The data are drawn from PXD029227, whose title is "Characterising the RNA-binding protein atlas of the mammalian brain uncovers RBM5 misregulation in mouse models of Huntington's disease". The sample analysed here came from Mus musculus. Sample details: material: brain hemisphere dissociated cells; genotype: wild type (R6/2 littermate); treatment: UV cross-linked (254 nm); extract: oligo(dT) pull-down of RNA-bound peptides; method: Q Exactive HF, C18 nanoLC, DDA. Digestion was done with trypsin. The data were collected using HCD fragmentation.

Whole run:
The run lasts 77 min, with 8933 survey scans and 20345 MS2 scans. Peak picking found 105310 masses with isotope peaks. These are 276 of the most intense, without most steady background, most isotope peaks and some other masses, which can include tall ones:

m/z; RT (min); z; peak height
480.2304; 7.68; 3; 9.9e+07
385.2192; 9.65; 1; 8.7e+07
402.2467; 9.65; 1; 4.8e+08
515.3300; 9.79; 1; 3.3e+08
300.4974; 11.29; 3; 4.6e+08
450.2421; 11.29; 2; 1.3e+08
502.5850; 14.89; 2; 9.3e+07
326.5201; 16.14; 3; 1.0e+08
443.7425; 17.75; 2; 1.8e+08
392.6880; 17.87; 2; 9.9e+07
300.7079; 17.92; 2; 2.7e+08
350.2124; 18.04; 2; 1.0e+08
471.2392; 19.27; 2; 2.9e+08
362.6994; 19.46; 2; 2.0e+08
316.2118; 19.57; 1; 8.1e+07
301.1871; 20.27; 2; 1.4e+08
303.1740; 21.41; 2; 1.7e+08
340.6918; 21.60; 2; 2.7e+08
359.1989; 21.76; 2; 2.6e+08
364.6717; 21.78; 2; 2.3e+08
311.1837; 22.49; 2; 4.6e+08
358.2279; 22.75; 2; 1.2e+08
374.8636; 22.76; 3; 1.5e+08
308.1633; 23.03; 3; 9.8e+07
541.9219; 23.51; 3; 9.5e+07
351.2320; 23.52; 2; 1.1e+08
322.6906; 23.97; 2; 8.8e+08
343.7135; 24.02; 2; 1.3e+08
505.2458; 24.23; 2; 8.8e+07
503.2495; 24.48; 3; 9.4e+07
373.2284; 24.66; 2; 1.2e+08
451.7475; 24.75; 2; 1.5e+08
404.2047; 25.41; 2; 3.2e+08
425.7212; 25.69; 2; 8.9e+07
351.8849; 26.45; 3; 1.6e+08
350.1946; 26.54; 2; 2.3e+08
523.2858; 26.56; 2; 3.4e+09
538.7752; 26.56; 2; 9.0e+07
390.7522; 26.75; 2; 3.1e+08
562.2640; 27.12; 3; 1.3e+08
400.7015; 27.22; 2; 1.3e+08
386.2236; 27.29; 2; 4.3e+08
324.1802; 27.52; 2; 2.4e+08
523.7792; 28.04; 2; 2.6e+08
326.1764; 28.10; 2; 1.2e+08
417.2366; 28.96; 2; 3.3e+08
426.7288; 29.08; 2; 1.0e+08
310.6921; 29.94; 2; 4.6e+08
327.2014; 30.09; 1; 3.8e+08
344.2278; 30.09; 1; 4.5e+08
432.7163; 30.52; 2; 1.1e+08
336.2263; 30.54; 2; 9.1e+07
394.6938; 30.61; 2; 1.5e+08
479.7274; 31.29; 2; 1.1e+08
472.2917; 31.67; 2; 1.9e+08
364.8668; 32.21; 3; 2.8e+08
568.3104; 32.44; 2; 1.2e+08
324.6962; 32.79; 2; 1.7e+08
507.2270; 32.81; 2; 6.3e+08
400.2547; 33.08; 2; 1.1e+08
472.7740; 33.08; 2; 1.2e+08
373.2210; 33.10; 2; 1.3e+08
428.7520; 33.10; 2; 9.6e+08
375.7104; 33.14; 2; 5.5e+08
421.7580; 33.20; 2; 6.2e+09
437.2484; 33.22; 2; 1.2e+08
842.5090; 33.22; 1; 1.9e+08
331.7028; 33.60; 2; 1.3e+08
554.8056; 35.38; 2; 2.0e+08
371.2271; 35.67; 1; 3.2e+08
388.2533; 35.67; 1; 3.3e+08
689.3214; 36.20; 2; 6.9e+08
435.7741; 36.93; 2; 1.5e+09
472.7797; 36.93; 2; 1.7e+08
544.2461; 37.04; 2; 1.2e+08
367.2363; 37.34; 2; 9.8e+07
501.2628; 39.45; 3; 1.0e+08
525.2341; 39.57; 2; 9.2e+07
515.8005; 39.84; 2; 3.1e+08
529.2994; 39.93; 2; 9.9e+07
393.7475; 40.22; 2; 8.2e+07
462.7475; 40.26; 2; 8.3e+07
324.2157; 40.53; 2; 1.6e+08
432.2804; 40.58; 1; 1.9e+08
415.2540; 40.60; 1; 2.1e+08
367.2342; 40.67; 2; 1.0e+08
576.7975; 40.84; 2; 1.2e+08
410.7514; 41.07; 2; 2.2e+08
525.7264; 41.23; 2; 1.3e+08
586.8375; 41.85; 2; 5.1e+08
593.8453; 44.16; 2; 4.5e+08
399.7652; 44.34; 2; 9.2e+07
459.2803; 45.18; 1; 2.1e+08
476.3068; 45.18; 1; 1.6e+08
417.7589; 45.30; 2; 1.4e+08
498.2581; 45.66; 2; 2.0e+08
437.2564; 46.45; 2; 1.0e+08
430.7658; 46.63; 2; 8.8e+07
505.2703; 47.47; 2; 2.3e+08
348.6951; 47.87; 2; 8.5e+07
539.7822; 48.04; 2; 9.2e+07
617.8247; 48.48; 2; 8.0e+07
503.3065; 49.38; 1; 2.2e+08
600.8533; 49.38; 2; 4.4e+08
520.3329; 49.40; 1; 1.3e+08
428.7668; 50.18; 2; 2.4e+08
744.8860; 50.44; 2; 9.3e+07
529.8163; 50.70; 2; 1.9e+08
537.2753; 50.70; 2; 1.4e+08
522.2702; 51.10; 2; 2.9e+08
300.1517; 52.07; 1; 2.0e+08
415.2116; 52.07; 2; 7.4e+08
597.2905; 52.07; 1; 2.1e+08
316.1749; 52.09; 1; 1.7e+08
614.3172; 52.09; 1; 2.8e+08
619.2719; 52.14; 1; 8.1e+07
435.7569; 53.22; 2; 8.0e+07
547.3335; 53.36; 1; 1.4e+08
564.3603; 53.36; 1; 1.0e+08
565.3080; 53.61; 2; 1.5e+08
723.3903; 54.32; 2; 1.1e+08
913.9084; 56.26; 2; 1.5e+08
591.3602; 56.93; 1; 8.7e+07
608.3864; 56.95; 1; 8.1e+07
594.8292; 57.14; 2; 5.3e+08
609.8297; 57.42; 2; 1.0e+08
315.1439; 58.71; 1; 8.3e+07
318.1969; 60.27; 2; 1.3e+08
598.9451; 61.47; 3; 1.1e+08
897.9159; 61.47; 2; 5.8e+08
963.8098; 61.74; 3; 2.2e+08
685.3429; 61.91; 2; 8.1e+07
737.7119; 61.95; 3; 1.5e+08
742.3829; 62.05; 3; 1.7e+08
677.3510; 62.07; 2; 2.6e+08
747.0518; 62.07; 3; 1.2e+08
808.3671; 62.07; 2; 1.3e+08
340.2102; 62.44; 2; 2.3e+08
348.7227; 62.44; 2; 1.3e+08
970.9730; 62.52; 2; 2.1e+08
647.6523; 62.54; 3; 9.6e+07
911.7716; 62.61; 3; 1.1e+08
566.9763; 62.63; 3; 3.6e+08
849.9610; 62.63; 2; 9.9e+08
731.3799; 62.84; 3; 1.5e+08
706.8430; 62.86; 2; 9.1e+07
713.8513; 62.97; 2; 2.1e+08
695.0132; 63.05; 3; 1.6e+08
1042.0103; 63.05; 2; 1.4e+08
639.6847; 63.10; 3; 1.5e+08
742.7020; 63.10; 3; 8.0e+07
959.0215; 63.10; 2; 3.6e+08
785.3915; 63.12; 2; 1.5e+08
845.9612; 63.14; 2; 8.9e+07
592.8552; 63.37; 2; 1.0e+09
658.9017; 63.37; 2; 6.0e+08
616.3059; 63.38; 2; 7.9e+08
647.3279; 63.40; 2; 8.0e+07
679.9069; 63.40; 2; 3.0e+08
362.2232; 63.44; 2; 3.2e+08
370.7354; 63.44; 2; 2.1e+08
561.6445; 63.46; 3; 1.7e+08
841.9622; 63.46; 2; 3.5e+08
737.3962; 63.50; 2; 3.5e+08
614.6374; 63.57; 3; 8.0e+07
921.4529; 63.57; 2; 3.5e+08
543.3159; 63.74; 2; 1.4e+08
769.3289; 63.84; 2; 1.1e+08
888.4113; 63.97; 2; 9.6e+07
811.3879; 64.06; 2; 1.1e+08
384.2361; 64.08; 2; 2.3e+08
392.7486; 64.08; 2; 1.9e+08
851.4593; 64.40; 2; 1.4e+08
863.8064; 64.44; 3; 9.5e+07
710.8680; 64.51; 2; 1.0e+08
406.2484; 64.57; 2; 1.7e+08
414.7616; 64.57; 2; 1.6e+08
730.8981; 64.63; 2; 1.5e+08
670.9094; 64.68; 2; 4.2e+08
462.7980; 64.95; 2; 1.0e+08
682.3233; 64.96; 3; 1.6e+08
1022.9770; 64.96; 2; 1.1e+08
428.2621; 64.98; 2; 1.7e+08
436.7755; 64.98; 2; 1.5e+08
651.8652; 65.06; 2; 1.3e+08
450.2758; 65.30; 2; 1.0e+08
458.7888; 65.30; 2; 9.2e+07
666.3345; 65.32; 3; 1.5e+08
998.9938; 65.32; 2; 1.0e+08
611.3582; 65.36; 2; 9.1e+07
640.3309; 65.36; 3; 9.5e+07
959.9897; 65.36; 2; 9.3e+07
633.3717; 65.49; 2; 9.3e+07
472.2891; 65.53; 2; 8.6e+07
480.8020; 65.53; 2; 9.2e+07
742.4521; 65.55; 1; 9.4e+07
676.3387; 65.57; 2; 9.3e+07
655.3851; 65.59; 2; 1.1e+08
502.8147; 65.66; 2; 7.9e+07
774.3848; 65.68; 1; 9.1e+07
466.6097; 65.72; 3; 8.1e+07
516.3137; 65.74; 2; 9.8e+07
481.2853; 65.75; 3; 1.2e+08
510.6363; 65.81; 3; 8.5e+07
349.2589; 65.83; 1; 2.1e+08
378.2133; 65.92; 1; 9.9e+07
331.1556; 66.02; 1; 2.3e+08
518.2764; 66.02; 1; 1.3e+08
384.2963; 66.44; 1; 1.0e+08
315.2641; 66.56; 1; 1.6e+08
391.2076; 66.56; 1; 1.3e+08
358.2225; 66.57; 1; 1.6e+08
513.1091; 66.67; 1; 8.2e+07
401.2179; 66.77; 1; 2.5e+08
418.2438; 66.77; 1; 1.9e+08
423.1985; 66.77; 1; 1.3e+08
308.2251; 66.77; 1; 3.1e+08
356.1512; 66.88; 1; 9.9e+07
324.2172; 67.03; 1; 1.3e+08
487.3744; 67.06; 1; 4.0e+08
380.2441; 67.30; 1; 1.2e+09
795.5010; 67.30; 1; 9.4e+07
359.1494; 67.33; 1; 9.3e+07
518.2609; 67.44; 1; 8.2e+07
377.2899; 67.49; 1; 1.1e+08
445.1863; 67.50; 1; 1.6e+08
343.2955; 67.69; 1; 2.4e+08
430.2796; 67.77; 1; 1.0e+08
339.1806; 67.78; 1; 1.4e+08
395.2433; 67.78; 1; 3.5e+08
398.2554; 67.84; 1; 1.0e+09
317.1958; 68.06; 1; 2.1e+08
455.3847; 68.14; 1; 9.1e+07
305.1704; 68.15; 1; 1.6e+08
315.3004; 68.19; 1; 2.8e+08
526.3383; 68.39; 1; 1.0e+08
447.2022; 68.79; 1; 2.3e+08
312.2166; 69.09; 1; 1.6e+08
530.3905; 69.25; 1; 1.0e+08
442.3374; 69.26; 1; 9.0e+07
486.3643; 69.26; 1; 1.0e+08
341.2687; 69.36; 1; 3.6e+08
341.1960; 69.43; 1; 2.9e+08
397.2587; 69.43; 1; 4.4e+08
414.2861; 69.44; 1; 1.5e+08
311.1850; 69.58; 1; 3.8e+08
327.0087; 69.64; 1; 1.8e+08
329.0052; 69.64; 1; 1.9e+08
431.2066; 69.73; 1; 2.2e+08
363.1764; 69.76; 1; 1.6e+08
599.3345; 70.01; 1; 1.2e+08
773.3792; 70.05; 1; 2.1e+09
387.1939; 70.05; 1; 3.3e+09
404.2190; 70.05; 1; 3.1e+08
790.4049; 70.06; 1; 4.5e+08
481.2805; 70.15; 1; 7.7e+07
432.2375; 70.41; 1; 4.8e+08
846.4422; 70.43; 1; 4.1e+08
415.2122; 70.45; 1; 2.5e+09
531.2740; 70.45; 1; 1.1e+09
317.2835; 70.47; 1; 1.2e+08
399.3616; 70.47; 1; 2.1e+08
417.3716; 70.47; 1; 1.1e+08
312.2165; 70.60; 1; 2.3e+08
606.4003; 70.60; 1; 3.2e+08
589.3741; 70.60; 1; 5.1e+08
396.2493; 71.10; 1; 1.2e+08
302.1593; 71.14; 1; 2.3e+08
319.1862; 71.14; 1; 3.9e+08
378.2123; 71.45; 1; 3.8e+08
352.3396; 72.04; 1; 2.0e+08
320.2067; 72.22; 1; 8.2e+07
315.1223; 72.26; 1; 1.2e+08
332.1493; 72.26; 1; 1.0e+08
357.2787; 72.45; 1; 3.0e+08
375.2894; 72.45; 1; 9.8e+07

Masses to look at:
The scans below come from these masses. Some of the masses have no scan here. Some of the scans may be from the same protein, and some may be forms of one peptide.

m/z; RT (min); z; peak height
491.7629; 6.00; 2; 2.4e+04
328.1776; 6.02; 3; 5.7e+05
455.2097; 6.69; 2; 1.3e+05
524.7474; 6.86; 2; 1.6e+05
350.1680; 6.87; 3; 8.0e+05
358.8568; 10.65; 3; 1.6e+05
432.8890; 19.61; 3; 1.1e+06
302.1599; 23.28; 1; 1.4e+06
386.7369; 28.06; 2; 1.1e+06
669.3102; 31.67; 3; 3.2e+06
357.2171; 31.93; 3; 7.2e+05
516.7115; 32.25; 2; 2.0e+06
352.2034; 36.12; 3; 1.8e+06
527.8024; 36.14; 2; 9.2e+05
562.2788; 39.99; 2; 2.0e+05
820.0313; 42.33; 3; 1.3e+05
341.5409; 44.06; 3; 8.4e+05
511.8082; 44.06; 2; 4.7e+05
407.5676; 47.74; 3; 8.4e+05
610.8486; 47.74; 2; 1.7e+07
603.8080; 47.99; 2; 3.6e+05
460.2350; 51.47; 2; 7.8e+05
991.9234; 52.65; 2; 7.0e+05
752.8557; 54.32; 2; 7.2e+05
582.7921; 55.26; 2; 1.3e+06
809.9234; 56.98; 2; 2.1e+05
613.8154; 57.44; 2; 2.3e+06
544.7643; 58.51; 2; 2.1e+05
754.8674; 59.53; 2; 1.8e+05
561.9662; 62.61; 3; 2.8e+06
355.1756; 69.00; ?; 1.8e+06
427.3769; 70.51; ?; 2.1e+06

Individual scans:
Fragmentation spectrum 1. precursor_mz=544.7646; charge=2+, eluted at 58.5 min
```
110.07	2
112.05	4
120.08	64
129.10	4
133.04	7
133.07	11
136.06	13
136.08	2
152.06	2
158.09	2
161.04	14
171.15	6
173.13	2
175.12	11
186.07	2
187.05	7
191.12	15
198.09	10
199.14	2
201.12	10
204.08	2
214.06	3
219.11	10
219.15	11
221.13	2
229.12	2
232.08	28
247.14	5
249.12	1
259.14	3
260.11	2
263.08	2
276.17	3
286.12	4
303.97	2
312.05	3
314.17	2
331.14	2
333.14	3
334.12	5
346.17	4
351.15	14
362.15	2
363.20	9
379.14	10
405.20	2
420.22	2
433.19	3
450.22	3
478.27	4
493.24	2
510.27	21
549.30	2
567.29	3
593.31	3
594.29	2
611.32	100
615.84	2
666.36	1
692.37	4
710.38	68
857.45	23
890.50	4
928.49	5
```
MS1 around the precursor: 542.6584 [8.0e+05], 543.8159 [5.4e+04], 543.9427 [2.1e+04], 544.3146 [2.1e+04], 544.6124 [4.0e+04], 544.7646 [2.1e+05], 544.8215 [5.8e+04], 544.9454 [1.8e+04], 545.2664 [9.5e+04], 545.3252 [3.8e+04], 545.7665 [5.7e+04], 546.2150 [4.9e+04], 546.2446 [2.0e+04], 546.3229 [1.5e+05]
ID: C[Carbamidomethyl]AFVTFSTR, probability 99%
Fragment assignments:
175.12: y1
276.17: y2
363.20: y3
510.27: y4
611.32: y5
710.38: y6
857.45: y7
928.49: y8
232.08: b2
379.14: b3
158.09: y1-17
259.14: y2-17
346.17: y3-17
493.24: y4-17
593.31: y5-18
594.29: y5-17
692.37: y6-18
420.22: y7-18(2+)
214.06: b2-18
133.04: a1
204.08: a2
351.15: a3
173.13: internal VT-28
191.12: internal AF-28
201.12: internal VT
219.11: internal AF
219.15: internal FV-28
221.13: internal TF-28
247.14: internal FV
249.12: internal TF
120.08: imm(F)

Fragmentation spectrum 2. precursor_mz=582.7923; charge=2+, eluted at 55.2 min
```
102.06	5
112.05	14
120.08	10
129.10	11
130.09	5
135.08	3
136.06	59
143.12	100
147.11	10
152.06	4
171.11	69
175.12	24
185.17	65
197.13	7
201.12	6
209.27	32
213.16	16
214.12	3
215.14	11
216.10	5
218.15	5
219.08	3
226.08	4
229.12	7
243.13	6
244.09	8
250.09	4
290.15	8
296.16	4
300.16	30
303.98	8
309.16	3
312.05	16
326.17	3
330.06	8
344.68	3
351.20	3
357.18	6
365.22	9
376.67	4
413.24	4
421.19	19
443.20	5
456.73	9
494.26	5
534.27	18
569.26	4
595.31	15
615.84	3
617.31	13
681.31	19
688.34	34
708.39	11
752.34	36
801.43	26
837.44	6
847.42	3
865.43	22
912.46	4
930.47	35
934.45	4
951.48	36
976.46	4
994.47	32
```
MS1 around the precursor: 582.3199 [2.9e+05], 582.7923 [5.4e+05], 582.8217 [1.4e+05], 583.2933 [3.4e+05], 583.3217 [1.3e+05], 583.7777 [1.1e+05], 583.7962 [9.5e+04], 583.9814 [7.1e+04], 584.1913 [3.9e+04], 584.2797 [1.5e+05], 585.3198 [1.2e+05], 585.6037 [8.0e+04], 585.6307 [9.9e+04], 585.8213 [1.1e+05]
ID: AVELAM[Oxidation]IMDR, probability 99%
Fragment assignments:
175.12: y1
290.15: y2
421.19: y3
534.27: y4
681.31: y5
752.34: y6
376.67: y6(2+)
865.43: y7
994.47: y8
171.11: b2
300.16: b3
413.24: b4
617.31: y5-64
688.34: y6-64
344.68: y6-64(2+)
801.43: y7-64
847.42: y7-18
930.47: y8-64
976.46: y8-18
143.12: a2
201.12: internal VE-28
215.14: internal EL-28
219.08: internal AM[Oxidation]
229.12: internal VE
243.13: internal EL
102.06: imm(E)

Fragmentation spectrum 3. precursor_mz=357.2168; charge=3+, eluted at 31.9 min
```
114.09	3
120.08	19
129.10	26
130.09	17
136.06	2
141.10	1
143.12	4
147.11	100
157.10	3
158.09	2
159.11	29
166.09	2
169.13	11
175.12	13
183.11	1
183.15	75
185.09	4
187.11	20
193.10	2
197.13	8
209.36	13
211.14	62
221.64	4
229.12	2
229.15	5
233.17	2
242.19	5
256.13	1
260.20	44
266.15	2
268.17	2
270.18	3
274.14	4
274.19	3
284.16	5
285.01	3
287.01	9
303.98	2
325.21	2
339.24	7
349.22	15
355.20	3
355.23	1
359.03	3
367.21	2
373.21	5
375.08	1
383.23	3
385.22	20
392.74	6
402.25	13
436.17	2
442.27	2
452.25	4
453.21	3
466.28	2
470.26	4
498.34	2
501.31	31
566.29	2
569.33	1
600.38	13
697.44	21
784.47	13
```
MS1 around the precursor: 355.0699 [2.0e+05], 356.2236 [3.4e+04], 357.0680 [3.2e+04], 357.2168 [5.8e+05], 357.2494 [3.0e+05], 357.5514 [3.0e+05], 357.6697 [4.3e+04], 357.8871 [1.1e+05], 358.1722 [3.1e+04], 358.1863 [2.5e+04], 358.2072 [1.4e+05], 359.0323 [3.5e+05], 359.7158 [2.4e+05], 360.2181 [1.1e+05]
ID: VSVSPVVQVR, probability 75%
Fragment assignments:
175.12: y1
274.19: y2
402.25: y3
501.31: y4
600.38: y5
697.44: y6
349.22: y6(2+)
784.47: y7
392.74: y7(2+)
187.11: b2
373.21: b4
470.26: b5
569.33: b6
158.09: y1-17
385.22: y3-17
268.17: b3-18
355.20: b4-18
452.25: b5-18
159.11: a2
442.27: a5
256.13: internal SVS-18
266.15: internal VSP-18
274.14: internal SVS
284.16: internal VSP
383.23: internal VSPV

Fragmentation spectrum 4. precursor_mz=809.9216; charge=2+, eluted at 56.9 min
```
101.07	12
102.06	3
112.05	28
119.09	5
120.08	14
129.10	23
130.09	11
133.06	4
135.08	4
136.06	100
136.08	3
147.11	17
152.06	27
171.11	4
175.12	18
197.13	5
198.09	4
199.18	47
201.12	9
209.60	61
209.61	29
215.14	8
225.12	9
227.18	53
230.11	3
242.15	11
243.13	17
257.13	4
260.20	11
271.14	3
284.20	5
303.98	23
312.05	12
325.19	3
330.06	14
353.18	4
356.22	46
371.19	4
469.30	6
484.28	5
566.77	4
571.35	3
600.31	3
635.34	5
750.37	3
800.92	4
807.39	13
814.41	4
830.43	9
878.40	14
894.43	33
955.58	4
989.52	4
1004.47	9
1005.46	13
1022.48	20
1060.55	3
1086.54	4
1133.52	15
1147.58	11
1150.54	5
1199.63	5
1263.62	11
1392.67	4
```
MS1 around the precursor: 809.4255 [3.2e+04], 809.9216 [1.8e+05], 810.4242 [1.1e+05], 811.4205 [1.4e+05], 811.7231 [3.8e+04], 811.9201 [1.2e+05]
ID: ILELQQSGDM[Oxidation]DILK, probability 99%
Fragment assignments:
147.11: y1
260.20: y2
635.34: y5
750.37: y6
807.39: y7
894.43: y8
1022.48: y9
1150.54: y10
1263.62: y11
1392.67: y12
227.18: b2
356.22: b3
469.30: b4
129.10: y1-18
130.09: y1-17
571.35: y5-64
830.43: y8-64
1004.47: y9-18
1005.46: y9-17
1086.54: y10-64
1133.52: y10-17
566.77: y10-18(2+)
1199.63: y11-64
199.18: a2
800.92: parent-18(2+)
353.18: internal ELQ-18
371.19: internal ELQ
484.28: internal LELQ
101.07: imm(Q)
102.06: imm(E)

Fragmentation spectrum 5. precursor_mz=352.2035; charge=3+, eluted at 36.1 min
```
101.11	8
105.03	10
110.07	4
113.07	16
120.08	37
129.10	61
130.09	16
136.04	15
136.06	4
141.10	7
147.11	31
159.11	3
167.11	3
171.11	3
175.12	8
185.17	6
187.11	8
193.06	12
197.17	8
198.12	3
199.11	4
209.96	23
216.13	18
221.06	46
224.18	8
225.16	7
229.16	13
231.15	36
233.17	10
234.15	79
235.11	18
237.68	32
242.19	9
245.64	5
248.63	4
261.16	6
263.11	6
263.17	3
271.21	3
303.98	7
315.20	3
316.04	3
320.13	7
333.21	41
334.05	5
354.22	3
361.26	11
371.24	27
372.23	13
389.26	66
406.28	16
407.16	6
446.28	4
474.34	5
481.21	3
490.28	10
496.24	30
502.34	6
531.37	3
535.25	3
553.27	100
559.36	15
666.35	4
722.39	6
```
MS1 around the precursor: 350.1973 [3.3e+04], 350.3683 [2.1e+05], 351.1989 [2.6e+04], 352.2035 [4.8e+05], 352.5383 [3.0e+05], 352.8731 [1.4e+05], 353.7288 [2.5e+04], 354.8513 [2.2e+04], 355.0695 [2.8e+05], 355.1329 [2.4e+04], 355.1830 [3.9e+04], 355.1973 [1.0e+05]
ID: KLFIGM[Dioxidation]VSK, probability 90%
Fragment assignments:
147.11: y1
234.15: y2
333.21: y3
167.11: y3(2+)
496.24: y4
248.63: y4(2+)
553.27: y5
666.35: y6
242.19: b2
389.26: b3
502.34: b4
559.36: b5
722.39: b6
129.10: y1-18
130.09: y1-17
216.13: y2-18
315.20: y3-18
535.25: y5-18
224.18: b2-18
225.16: b2-17
371.24: b3-18
372.23: b3-17
101.11: a1
361.26: a3
474.34: a4
531.37: a5
159.11: internal VS-28
171.11: internal IG
187.11: internal VS
193.06: internal GM[Dioxidation]-28
221.06: internal GM[Dioxidation]
233.17: internal LF-28
235.11: internal M[Dioxidation]V-28
261.16: internal LF
263.11: internal M[Dioxidation]V
320.13: internal GM[Dioxidation]V
407.16: internal GM[Dioxidation]VS
481.21: internal FIGM[Dioxidation]
120.08: imm(F)

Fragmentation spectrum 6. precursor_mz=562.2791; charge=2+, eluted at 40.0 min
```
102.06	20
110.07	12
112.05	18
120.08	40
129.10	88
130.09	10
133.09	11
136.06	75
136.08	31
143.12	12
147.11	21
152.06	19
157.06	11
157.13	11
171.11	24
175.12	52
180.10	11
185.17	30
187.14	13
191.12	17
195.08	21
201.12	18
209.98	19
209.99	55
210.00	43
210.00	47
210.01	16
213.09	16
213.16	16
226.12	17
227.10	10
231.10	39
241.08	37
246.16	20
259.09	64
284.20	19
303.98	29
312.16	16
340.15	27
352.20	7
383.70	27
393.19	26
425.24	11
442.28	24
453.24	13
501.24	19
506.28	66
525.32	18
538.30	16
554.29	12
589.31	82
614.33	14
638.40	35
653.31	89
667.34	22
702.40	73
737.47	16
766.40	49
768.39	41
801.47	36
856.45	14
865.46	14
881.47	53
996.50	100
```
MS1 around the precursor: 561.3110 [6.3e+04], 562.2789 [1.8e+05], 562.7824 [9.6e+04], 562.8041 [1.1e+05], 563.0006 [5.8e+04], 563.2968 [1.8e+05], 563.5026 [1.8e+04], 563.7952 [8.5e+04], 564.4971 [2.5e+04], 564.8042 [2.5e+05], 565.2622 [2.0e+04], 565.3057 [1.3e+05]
ID: EEVLM[Oxidation]LM[Oxidation]AR, probability 99%
Fragment assignments:
175.12: y1
246.16: y2
393.19: y3
506.28: y4
653.31: y5
766.40: y6
383.70: y6(2+)
865.46: y7
259.09: b2
442.28: y4-64
589.31: y5-64
702.40: y6-64
801.47: y7-64
241.08: b2-18
340.15: b3-18
453.24: b4-18
102.06: a1
231.10: a2

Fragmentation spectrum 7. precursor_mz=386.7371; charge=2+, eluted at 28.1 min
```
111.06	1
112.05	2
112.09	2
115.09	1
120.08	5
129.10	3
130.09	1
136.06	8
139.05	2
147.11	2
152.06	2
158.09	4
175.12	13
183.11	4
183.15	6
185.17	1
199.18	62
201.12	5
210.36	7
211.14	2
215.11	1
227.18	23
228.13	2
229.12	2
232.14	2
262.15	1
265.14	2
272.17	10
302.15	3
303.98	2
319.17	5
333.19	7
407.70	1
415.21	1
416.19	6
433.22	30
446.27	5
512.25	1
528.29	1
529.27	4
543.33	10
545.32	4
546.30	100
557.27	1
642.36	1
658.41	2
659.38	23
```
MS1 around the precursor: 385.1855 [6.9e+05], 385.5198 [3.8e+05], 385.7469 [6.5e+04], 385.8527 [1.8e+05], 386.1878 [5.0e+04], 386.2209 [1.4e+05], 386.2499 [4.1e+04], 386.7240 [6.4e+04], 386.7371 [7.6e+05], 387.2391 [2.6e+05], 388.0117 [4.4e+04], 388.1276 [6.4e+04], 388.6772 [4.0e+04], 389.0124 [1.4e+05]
ID: LLLNSGR, probability 99%
Fragment assignments:
175.12: y1
232.14: y2
319.17: y3
433.22: y4
546.30: y5
659.38: y6
227.18: b2
158.09: y1-17
215.11: y2-17
302.15: y3-17
415.21: y4-18
416.19: y4-17
528.29: y5-18
529.27: y5-17
265.14: y5-17(2+)
642.36: y6-17
199.18: a2
228.13: internal LN
112.09: imm(R-17)

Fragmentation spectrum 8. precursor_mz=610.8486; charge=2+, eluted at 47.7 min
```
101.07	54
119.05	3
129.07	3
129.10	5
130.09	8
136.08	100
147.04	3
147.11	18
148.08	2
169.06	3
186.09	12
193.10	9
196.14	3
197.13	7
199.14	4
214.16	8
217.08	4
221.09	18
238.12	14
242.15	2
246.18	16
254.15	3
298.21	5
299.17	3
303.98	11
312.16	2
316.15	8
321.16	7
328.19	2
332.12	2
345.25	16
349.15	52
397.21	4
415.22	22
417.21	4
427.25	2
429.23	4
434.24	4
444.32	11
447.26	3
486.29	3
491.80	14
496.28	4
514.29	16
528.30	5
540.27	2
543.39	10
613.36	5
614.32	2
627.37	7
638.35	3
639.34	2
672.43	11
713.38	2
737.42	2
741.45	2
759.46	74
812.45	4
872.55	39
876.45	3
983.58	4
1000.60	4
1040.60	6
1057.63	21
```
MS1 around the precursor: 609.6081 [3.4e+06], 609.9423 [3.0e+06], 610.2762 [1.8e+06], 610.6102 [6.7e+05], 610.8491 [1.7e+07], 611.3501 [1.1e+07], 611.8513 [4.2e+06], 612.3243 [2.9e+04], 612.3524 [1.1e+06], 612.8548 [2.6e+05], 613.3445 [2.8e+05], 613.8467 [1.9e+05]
ID: YGQISEVVVVK, probability 99%
Fragment assignments:
147.11: y1
246.18: y2
345.25: y3
444.32: y4
543.39: y5
672.43: y6
759.46: y7
872.55: y8
1000.60: y9
1057.63: y10
221.09: b2
349.15: b3
876.45: b8
129.10: y1-18
130.09: y1-17
741.45: y7-18
983.58: y9-17
491.80: y9-18(2+)
1040.60: y10-17
332.12: b3-17
193.10: a2
321.16: a3
186.09: internal GQ
199.14: internal VV
214.16: internal QI-28
217.08: internal SE
242.15: internal QI
298.21: internal VVV
299.17: internal GQI
316.15: internal SEV
328.19: internal EVV
415.22: internal SEVV
427.25: internal EVVV
429.23: internal ISEV
101.07: imm(Q)
136.08: imm(Y)

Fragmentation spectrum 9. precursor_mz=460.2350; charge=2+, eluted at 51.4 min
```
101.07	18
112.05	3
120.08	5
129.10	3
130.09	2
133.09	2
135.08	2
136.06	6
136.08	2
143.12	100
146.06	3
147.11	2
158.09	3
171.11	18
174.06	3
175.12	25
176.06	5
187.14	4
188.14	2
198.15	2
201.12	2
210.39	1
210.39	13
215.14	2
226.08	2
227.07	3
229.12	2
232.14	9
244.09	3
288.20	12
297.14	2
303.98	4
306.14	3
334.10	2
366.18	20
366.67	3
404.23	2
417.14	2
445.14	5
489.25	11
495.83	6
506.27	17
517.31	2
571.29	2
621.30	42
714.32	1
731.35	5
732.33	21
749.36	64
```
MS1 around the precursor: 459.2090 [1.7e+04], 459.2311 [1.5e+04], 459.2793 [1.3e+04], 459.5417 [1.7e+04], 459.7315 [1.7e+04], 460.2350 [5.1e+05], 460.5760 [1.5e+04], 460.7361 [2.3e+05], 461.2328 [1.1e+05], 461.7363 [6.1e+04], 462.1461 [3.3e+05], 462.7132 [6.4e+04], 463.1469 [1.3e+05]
ID: GLQDW[Dioxidation]LR, probability 90%
Fragment assignments:
175.12: y1
288.20: y2
506.27: y3
621.30: y4
749.36: y5
171.11: b2
158.09: y1-17
489.25: y3-17
731.35: y5-18
732.33: y5-17
366.18: y5-18(2+)
366.67: y5-17(2+)
143.12: a2
244.09: internal QD
334.10: internal DW[Dioxidation]
101.07: imm(Q)

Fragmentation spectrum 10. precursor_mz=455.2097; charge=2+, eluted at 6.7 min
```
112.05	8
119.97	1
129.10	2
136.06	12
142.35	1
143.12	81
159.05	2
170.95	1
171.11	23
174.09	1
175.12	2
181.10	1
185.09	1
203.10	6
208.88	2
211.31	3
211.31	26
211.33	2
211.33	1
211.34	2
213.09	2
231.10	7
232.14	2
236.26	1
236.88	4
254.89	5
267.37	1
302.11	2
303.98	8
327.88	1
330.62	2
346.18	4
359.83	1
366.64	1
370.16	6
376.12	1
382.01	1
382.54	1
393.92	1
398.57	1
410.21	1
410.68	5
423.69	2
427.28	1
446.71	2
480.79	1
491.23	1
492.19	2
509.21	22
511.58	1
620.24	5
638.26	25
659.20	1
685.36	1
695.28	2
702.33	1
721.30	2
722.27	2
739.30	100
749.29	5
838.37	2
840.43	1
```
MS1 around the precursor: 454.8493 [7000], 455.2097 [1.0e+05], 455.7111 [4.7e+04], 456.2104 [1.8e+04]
ID: AVTEM[Dioxidation]NGR, probability 90%
Fragment assignments:
175.12: y1
232.14: y2
346.18: y3
509.21: y4
638.26: y5
739.30: y6
370.16: y6(2+)
838.37: y7
171.11: b2
492.19: y4-17
620.24: y5-18
721.30: y6-18
722.27: y6-17
410.68: y7-18(2+)
143.12: a2
203.10: internal TE-28
213.09: internal TE-18
231.10: internal TE

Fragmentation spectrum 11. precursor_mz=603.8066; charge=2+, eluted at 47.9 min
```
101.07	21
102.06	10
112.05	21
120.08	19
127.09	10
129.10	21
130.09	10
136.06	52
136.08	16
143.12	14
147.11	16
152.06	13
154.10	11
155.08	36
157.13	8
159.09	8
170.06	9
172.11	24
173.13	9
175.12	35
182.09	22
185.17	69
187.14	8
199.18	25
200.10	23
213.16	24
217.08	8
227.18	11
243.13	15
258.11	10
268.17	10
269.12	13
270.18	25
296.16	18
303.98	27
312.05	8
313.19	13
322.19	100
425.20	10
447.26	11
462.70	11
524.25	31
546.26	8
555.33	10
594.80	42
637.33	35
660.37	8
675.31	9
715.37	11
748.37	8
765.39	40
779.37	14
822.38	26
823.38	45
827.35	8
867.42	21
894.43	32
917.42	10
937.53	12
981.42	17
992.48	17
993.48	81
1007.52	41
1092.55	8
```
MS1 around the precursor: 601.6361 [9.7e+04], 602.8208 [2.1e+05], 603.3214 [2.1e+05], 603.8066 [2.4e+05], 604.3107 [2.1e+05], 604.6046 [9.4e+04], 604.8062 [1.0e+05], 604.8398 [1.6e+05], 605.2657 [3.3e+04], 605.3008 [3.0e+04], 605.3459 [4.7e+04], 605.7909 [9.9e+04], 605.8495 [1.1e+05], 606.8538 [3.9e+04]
ID: QALEQISDFR, probability 90%
Fragment assignments:
175.12: y1
322.19: y2
524.25: y4
637.33: y5
765.39: y6
894.43: y7
1007.52: y8
200.10: b2
313.19: b3
748.37: y6-17
182.09: b2-18
296.16: b3-17
425.20: b4-17
867.42: b8-18
101.07: a1
172.11: a2
594.80: parent-18(2+)
102.06: imm(E)
120.08: imm(F)

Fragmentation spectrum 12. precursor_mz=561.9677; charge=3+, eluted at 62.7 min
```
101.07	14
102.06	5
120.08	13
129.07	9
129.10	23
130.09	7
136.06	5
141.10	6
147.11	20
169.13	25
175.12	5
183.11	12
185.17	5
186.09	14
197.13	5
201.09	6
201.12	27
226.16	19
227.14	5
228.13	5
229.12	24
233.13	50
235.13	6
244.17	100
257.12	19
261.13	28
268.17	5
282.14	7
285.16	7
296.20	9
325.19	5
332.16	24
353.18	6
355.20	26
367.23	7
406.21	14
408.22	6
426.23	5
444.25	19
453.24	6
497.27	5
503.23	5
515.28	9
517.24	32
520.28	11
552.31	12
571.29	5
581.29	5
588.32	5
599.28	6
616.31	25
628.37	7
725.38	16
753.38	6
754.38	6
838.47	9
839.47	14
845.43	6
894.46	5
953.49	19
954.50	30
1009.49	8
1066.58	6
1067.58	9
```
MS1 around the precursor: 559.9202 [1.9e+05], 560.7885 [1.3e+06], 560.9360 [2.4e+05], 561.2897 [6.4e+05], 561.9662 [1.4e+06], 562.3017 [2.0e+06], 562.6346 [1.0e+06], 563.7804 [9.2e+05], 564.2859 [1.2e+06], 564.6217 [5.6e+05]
ID: no reliable match

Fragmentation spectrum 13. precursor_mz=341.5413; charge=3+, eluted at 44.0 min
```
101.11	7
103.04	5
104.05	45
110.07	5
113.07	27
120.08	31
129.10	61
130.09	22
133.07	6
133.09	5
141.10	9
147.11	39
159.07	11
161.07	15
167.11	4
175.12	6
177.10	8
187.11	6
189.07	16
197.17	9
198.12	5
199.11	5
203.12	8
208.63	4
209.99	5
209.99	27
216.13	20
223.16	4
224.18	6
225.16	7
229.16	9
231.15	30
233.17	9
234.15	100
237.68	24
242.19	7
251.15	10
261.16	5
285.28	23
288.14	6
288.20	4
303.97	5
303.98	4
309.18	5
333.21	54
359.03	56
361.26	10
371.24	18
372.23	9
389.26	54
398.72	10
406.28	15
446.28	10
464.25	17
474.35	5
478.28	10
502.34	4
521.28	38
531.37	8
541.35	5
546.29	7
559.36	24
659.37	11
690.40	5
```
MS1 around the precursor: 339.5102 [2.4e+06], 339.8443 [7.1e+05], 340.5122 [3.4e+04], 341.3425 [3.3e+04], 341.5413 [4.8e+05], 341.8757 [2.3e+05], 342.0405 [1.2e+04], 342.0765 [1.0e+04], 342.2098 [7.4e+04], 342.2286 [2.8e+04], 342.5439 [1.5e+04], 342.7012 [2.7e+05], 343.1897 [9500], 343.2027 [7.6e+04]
Compared with scan 5, this peptide measures about 31.99 Da lighter. The peaks in common include scan 5's b2, b3, b4, b5, y1, y2, y3 and y3(2+). Shifted by that mass: scan 5's b6 to 690.40, y4 to 464.25, y5 to 521.28.
ID: KLFIGMVSK, probability 99%
Fragment assignments:
147.11: y1
234.15: y2
333.21: y3
167.11: y3(2+)
464.25: y4
521.28: y5
242.19: b2
389.26: b3
502.34: b4
559.36: b5
690.40: b6
129.10: y1-18
130.09: y1-17
216.13: y2-18
224.18: b2-18
225.16: b2-17
371.24: b3-18
372.23: b3-17
541.35: b5-18
101.11: a1
361.26: a3
474.35: a4
531.37: a5
161.07: internal GM-28
187.11: internal VS
189.07: internal GM
233.17: internal LF-28
261.16: internal LF
288.14: internal GMV
104.05: imm(M)
120.08: imm(F)

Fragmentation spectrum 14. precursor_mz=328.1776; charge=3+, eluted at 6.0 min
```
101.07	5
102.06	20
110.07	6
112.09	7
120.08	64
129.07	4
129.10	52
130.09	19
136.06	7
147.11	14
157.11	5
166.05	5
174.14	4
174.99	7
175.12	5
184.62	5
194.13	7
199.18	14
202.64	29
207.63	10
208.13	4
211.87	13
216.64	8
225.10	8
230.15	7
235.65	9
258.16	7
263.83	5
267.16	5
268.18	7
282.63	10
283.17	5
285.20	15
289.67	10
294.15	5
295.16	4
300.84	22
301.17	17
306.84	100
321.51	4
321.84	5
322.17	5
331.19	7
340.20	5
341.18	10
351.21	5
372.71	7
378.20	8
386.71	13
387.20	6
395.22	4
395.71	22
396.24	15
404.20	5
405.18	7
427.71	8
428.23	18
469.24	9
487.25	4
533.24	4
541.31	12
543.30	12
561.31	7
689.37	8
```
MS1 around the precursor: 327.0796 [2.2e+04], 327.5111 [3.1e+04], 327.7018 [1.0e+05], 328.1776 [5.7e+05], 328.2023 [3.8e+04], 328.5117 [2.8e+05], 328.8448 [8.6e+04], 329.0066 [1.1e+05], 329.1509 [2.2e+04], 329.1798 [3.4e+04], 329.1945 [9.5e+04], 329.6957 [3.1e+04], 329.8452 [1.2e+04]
ID: RKFEQM[Oxidation]K, probability 99%
Fragment assignments:
147.11: y1
294.15: y2
285.20: b2
216.64: b3(2+)
561.31: b4
689.37: b5
129.10: y1-18
130.09: y1-17
230.15: y2-64
404.20: y3-18
405.18: y3-17
487.25: y4-64
533.24: y4-18
268.18: b2-17
207.63: b3-18(2+)
208.13: b3-17(2+)
543.30: b4-18
306.84: parent-64(3+)
322.17: parent-18(3+)
101.07: imm(Q)
102.06: imm(E)
112.09: imm(R-17)
120.08: imm(F)

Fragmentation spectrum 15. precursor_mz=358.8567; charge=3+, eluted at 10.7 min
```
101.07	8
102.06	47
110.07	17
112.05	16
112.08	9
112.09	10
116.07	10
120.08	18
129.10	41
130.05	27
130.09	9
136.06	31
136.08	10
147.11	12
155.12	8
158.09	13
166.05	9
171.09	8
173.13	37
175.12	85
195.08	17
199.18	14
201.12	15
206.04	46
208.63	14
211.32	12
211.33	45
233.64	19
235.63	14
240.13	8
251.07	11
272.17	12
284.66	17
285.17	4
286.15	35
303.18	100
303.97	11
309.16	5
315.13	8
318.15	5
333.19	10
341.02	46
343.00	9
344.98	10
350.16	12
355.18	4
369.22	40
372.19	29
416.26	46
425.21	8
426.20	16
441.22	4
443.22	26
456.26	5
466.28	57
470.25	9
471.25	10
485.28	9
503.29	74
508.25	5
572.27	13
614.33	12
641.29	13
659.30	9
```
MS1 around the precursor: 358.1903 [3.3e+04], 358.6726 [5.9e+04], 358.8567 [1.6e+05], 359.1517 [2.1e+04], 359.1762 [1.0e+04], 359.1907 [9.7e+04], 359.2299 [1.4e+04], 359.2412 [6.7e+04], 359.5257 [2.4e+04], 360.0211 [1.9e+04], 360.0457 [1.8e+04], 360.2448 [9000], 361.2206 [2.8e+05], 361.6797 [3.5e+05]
ID: KQDAESLQR, probability 99%
Fragment assignments:
175.12: y1
303.18: y2
416.26: y3
208.63: y3(2+)
503.29: y4
372.19: b3
443.22: b4
572.27: b5
659.30: b6
158.09: y1-17
285.17: y2-18
286.15: y2-17
485.28: y4-18
614.33: y5-18
240.13: b2-17
120.08: b2-18(2+)
425.21: b4-18
426.20: b4-17
641.29: b6-18
173.13: internal SL-28
201.12: internal SL
315.13: internal QDA
101.07: imm(Q)
102.06: imm(E)
112.09: imm(R-17)

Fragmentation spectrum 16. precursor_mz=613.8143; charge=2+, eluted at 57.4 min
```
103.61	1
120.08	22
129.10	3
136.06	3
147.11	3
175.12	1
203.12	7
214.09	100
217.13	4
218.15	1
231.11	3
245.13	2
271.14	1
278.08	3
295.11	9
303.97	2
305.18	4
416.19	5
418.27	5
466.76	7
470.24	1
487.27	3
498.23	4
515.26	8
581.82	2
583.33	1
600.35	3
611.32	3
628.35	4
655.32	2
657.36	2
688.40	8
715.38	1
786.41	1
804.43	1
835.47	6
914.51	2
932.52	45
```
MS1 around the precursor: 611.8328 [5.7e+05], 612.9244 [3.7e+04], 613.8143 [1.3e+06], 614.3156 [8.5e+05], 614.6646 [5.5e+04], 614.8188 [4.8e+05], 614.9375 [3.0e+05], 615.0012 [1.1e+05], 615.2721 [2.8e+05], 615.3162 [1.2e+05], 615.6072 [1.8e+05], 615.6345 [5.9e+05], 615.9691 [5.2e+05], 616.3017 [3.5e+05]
ID: FM[Oxidation]PFGNVISAK, probability 99%
Fragment assignments:
147.11: y1
218.15: y2
305.18: y3
418.27: y4
688.40: y7
835.47: y8
932.52: y9
466.76: y9(2+)
295.11: b2
129.10: y1-18
914.51: y9-18
231.11: b2-64
581.82: parent-64(2+)
271.14: internal GNV
416.19: internal PFGN
515.26: internal PFGNV
628.35: internal PFGNVI
120.08: imm(F)

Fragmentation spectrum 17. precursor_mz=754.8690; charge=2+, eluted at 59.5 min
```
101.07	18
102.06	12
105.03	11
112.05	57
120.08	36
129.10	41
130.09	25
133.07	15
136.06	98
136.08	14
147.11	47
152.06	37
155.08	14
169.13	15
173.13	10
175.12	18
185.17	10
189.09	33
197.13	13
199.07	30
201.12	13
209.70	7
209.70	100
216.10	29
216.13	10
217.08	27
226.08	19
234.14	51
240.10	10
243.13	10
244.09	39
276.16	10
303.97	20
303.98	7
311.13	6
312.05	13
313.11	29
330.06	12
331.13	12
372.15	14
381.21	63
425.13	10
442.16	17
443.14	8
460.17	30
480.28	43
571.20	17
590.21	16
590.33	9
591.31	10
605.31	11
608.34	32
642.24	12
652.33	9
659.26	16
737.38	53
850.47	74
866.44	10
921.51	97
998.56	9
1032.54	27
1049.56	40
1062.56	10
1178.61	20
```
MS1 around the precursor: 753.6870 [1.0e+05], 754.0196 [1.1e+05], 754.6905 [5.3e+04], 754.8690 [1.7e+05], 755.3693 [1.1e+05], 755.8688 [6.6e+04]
ID: DTNEQALEQVFSK, probability 99%
Fragment assignments:
147.11: y1
234.14: y2
381.21: y3
480.28: y4
608.34: y5
737.38: y6
850.47: y7
921.51: y8
1049.56: y9
1178.61: y10
217.08: b2
331.13: b3
460.17: b4
659.26: b6
129.10: y1-18
130.09: y1-17
216.13: y2-18
590.33: y5-18
591.31: y5-17
1032.54: y9-17
199.07: b2-18
313.11: b3-18
442.16: b4-18
443.14: b4-17
571.20: b5-17
642.24: b6-17
189.09: a2
216.10: internal TN
226.08: internal NE-18
243.13: internal LE
244.09: internal NE
372.15: internal NEQ
101.07: imm(Q)
102.06: imm(E)
120.08: imm(F)

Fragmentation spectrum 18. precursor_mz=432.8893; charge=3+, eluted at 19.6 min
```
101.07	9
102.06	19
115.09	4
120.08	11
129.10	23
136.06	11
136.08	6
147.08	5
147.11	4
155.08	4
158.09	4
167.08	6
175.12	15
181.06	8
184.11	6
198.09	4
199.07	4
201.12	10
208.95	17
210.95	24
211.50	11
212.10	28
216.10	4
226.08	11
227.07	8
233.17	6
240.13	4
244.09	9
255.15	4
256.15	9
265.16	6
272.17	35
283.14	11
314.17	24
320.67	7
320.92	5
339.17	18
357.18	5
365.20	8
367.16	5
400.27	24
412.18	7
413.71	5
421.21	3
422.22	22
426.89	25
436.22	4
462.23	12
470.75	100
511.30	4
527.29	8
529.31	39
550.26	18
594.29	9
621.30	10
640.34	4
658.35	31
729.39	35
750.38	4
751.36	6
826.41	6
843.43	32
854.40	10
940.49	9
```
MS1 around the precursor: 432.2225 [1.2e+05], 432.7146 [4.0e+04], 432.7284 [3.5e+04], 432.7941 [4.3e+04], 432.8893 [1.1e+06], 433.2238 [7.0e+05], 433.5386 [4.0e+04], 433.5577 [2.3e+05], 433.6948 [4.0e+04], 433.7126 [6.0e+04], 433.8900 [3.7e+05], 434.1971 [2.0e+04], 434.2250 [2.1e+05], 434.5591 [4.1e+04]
ID: QDLPNAEEKPR, probability 99%
Fragment assignments:
175.12: y1
272.17: y2
400.27: y3
529.31: y4
265.16: y4(2+)
658.35: y5
729.39: y6
365.20: y6(2+)
843.43: y7
422.22: y7(2+)
940.49: y8
470.75: y8(2+)
314.17: y8(3+)
527.29: y9(2+)
244.09: b2
357.18: b3
158.09: y1-17
255.15: y2-17
511.30: y4-18
256.15: y4-18(2+)
640.34: y5-18
320.67: y5-18(2+)
826.41: y7-17
413.71: y7-17(2+)
462.23: y8-17(2+)
226.08: b2-18
227.07: b2-17
339.17: b3-18
436.22: b4-18
550.26: b5-18
621.30: b6-18
101.07: a1
216.10: a2
426.89: parent-18(3+)
184.11: internal PN-28
212.10: internal PN
283.14: internal PNA
412.18: internal PNAE
102.06: imm(E)

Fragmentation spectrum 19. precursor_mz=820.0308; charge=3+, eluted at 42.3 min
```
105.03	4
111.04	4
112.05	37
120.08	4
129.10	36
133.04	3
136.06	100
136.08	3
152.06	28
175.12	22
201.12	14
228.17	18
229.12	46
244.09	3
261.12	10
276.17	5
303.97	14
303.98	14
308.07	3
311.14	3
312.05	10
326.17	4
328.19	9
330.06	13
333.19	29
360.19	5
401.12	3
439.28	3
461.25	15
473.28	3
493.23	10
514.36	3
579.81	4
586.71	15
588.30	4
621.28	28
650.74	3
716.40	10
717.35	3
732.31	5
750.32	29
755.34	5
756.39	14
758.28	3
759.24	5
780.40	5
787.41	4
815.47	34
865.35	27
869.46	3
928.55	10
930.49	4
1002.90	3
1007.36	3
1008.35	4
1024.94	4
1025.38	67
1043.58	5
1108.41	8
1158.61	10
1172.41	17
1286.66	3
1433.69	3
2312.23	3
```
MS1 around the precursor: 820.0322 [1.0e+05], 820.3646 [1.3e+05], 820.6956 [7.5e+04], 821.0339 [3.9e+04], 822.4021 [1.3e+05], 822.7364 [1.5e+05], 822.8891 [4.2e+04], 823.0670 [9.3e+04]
ID: VEVKPYVLDDQM[Oxidation]C[Carbamidomethyl]DEC[Carbamidomethyl]QGTR, probability 99%
Fragment assignments:
175.12: y1
276.17: y2
333.19: y3
461.25: y4
621.28: y5
311.14: y5(2+)
750.32: y6
865.35: y7
1025.38: y8
1172.41: y9
586.71: y9(2+)
650.74: y10(2+)
229.12: b2
328.19: b3
716.40: b6
815.47: b7
928.55: b8
1043.58: b9
1158.61: b10
579.81: b10(2+)
1286.66: b11
1433.69: b12
717.35: b12(2+)
732.31: y6-18
1007.36: y8-18
1008.35: y8-17
1108.41: y9-64
201.12: a2
228.17: internal VK
244.09: internal DQ
261.12: internal PY
308.07: internal M[Oxidation]C[Carbamidomethyl]
360.19: internal PYV
473.28: internal PYVL
588.30: internal PYVLD
133.04: imm(C(cam))
136.08: imm(Y)

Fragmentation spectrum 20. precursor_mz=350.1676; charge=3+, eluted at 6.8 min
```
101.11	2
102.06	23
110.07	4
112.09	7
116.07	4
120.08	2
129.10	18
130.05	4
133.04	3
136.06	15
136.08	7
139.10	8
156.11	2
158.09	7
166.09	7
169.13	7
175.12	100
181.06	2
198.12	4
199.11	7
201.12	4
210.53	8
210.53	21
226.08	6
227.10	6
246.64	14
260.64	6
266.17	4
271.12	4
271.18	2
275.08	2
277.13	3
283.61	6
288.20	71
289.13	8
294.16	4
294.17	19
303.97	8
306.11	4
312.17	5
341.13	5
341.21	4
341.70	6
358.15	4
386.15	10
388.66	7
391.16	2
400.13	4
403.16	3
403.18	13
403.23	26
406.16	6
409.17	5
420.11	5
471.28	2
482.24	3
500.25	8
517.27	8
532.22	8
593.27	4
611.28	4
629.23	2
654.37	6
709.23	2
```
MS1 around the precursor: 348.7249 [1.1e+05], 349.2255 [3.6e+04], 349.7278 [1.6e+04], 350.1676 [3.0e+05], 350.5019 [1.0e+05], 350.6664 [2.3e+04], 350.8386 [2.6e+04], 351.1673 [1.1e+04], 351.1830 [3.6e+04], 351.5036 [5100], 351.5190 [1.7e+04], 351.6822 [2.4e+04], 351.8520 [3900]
ID: KC[Carbamidomethyl]NENDIR, probability 99%
Fragment assignments:
175.12: y1
288.20: y2
403.23: y3
517.27: y4
289.13: b2
403.18: b3
532.22: b4
158.09: y1-17
271.18: y2-17
500.25: y4-17
271.12: b2-18
386.15: b3-17
629.23: b5-17
101.11: a1
275.08: internal C[Carbamidomethyl]N
102.06: imm(E)
112.09: imm(R-17)
133.04: imm(C(cam))

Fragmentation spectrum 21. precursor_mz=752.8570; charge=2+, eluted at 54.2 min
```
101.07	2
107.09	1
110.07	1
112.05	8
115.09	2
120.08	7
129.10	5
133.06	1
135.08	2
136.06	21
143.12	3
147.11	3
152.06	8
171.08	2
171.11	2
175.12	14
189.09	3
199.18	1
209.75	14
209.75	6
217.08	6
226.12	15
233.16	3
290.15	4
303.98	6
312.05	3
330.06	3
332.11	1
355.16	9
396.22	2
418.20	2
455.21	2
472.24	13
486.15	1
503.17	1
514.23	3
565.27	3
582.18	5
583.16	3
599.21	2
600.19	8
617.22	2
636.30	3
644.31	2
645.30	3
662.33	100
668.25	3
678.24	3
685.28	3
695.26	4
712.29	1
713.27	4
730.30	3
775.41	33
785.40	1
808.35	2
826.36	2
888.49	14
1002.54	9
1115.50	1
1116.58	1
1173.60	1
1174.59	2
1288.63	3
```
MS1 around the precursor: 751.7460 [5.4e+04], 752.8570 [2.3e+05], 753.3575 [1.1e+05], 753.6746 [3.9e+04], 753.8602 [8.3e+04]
ID: TDN[Deamidated]GNNLLPFQDR, probability 99%
Fragment assignments:
175.12: y1
290.15: y2
418.20: y3
565.27: y4
662.33: y5
775.41: y6
888.49: y7
1002.54: y8
1116.58: y9
1173.60: y10
1288.63: y11
217.08: b2
332.11: b3
503.17: b5
617.22: b6
730.30: b7
644.31: y5-18
645.30: y5-17
636.30: y11-17(2+)
486.15: b5-17
599.21: b6-18
600.19: b6-17
712.29: b7-18
713.27: b7-17
826.36: b8-17
189.09: a2
101.07: imm(Q)
120.08: imm(F)

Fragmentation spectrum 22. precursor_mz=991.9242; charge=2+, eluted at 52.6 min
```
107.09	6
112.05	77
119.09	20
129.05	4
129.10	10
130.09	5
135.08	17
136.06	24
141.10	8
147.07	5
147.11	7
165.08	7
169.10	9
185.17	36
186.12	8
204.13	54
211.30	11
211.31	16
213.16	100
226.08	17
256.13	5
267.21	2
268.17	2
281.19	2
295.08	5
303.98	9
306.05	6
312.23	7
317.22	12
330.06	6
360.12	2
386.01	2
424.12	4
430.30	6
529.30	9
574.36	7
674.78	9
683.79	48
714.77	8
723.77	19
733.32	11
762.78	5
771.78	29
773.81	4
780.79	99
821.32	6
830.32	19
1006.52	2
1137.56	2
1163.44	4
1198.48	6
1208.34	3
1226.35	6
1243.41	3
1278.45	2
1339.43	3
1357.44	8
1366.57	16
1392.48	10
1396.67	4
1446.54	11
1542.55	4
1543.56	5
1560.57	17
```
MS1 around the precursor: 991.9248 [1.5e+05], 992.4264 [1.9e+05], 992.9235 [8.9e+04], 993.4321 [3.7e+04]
ID: MM[Dioxidation]EYGTTMVSYQPLGDK, probability 25%; alternatively M[Dioxidation]MEYGTTMVSYQPLGDK, probability 10%
The fragments leave the site open.
Fragment assignments under the best match:
147.11: y1
529.30: y5
1006.52: y9
1137.56: y10
1396.67: y13
295.08: b2
424.12: b3
1163.44: b10
129.10: y1-18
130.09: y1-17

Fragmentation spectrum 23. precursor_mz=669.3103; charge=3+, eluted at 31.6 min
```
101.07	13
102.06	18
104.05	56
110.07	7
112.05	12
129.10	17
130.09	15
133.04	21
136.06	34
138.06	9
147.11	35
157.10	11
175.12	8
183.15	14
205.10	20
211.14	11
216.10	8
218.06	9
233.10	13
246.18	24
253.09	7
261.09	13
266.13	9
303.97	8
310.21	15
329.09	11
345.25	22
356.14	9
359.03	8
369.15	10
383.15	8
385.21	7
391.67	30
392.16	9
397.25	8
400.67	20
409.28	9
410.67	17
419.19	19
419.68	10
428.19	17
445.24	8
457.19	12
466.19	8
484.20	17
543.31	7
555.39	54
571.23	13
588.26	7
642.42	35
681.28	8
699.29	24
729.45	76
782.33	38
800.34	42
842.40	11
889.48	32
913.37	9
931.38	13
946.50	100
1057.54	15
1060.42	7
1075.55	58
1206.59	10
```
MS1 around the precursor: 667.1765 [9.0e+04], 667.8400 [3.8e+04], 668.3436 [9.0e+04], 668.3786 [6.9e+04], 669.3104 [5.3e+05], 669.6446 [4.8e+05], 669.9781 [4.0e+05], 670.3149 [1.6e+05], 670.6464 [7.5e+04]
ID: AM[Oxidation]HQSQTMEGC[Carbamidomethyl]SSPIVVK, probability 99%
Fragment assignments:
147.11: y1
246.18: y2
345.25: y3
555.39: y5
642.42: y6
729.45: y7
889.48: y8
445.24: y8(2+)
946.50: y9
1075.55: y10
1206.59: y11
356.14: b3
484.20: b4
571.23: b5
699.29: b6
800.34: b7
400.67: b7(2+)
931.38: b8
466.19: b8(2+)
1060.42: b9
129.10: y1-18
130.09: y1-17
1057.54: y10-18
681.28: b6-18
782.33: b7-18
391.67: b7-18(2+)
392.16: b7-17(2+)
913.37: b8-18
457.19: b8-18(2+)
183.15: internal PI-28
205.10: internal TM-28
211.14: internal PI
216.10: internal QS
218.06: internal GC[Carbamidomethyl]
233.10: internal TM
261.09: internal ME
266.13: internal HQ
310.21: internal PIV
385.21: internal SSPI
397.25: internal SPIV
409.28: internal PIVV
101.07: imm(Q)
102.06: imm(E)
104.05: imm(M)
110.07: imm(H)
133.04: imm(C(cam))

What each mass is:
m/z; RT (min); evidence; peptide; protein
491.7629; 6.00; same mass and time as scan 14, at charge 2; RKFEQM[Oxidation]K; Pabpc1
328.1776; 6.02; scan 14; RKFEQM[Oxidation]K; Pabpc1
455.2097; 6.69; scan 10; AVTEM[Dioxidation]NGR; Pabpc1 (or a close relative)
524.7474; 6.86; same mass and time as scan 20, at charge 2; KC[Carbamidomethyl]NENDIR; Celf2
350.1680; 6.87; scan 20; KC[Carbamidomethyl]NENDIR; Celf2
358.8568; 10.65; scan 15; KQDAESLQR; Fdps
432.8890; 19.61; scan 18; QDLPNAEEKPR; Hsph1
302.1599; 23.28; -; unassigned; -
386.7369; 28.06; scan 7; LLLNSGR; Ankrd29
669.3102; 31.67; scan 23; AM[Oxidation]HQSQTMEGC[Carbamidomethyl]SSPIVVK; Celf2
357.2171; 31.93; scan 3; VSVSPVVQVR (uncertain); -
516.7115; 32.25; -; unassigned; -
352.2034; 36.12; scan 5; KLFIGM[Dioxidation]VSK; Celf2
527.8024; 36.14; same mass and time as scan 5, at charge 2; KLFIGM[Dioxidation]VSK; Celf2
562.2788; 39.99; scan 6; EEVLM[Oxidation]LM[Oxidation]AR; Ptcd3
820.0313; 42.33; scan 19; VEVKPYVLDDQM[Oxidation]C[Carbamidomethyl]DEC[Carbamidomethyl]QGTR; Cpeb3
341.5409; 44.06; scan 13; KLFIGMVSK; Celf2
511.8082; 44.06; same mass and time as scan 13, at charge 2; KLFIGMVSK; Celf2
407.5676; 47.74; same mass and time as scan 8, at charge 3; YGQISEVVVVK; Cirbp
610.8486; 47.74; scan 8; YGQISEVVVVK; Cirbp
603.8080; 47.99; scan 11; QALEQISDFR; Grid2
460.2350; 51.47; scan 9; GLQDW[Dioxidation]LR; gag
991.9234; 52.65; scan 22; MM[Dioxidation]EYGTTMVSYQPLGDK (only a guess); Gad2, if the peptide is right
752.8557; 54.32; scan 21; TDN[Deamidated]GNNLLPFQDR; Cpeb3
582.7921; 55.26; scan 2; AVELAM[Oxidation]IMDR; Cpeb3 (or a close relative)
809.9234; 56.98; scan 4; ILELQQSGDM[Oxidation]DILK; Grid2
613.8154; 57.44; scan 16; FM[Oxidation]PFGNVISAK; Celf2
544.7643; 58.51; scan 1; C[Carbamidomethyl]AFVTFSTR; Celf2
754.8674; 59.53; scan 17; DTNEQALEQVFSK; Cirbp
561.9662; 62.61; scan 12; unassigned; -
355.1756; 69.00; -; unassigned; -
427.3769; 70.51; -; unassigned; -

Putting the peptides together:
- Scans 1, 5, 13, 16, 20 and 23: 5 peptides of CUGBP Elav-like family member 2 (Celf2, Q9Z0H4). These scans cover residues 133-149, 174-182, 191-208 and 443-453 of its 508 residues.
- Scans 2, 19 and 21: 3 peptides of Cytoplasmic polyadenylation element-binding protein 3 (Cpeb3, Q7TN99). These scans cover residues 326-338, 580-589 and 642-661 of its 716 residues. 1 of the peptides could also come from a close relative.
- Scans 4 and 11: 2 peptides of Glutamate receptor ionotropic, delta-2 (Grid2, Q61625). These scans cover residues 788-801 and 914-923 of its 1007 residues.
- Scans 8 and 17: 2 peptides of Cold-inducible RNA-binding protein (Cirbp, P60824). These scans cover residues 16-39 of its 172 residues.
- Scans 10 and 14: 2 peptides of Polyadenylate-binding protein 1 (Pabpc1, P29341). These scans cover residues 278-284 and 349-356 of its 636 residues. 1 of the peptides could also come from a close relative.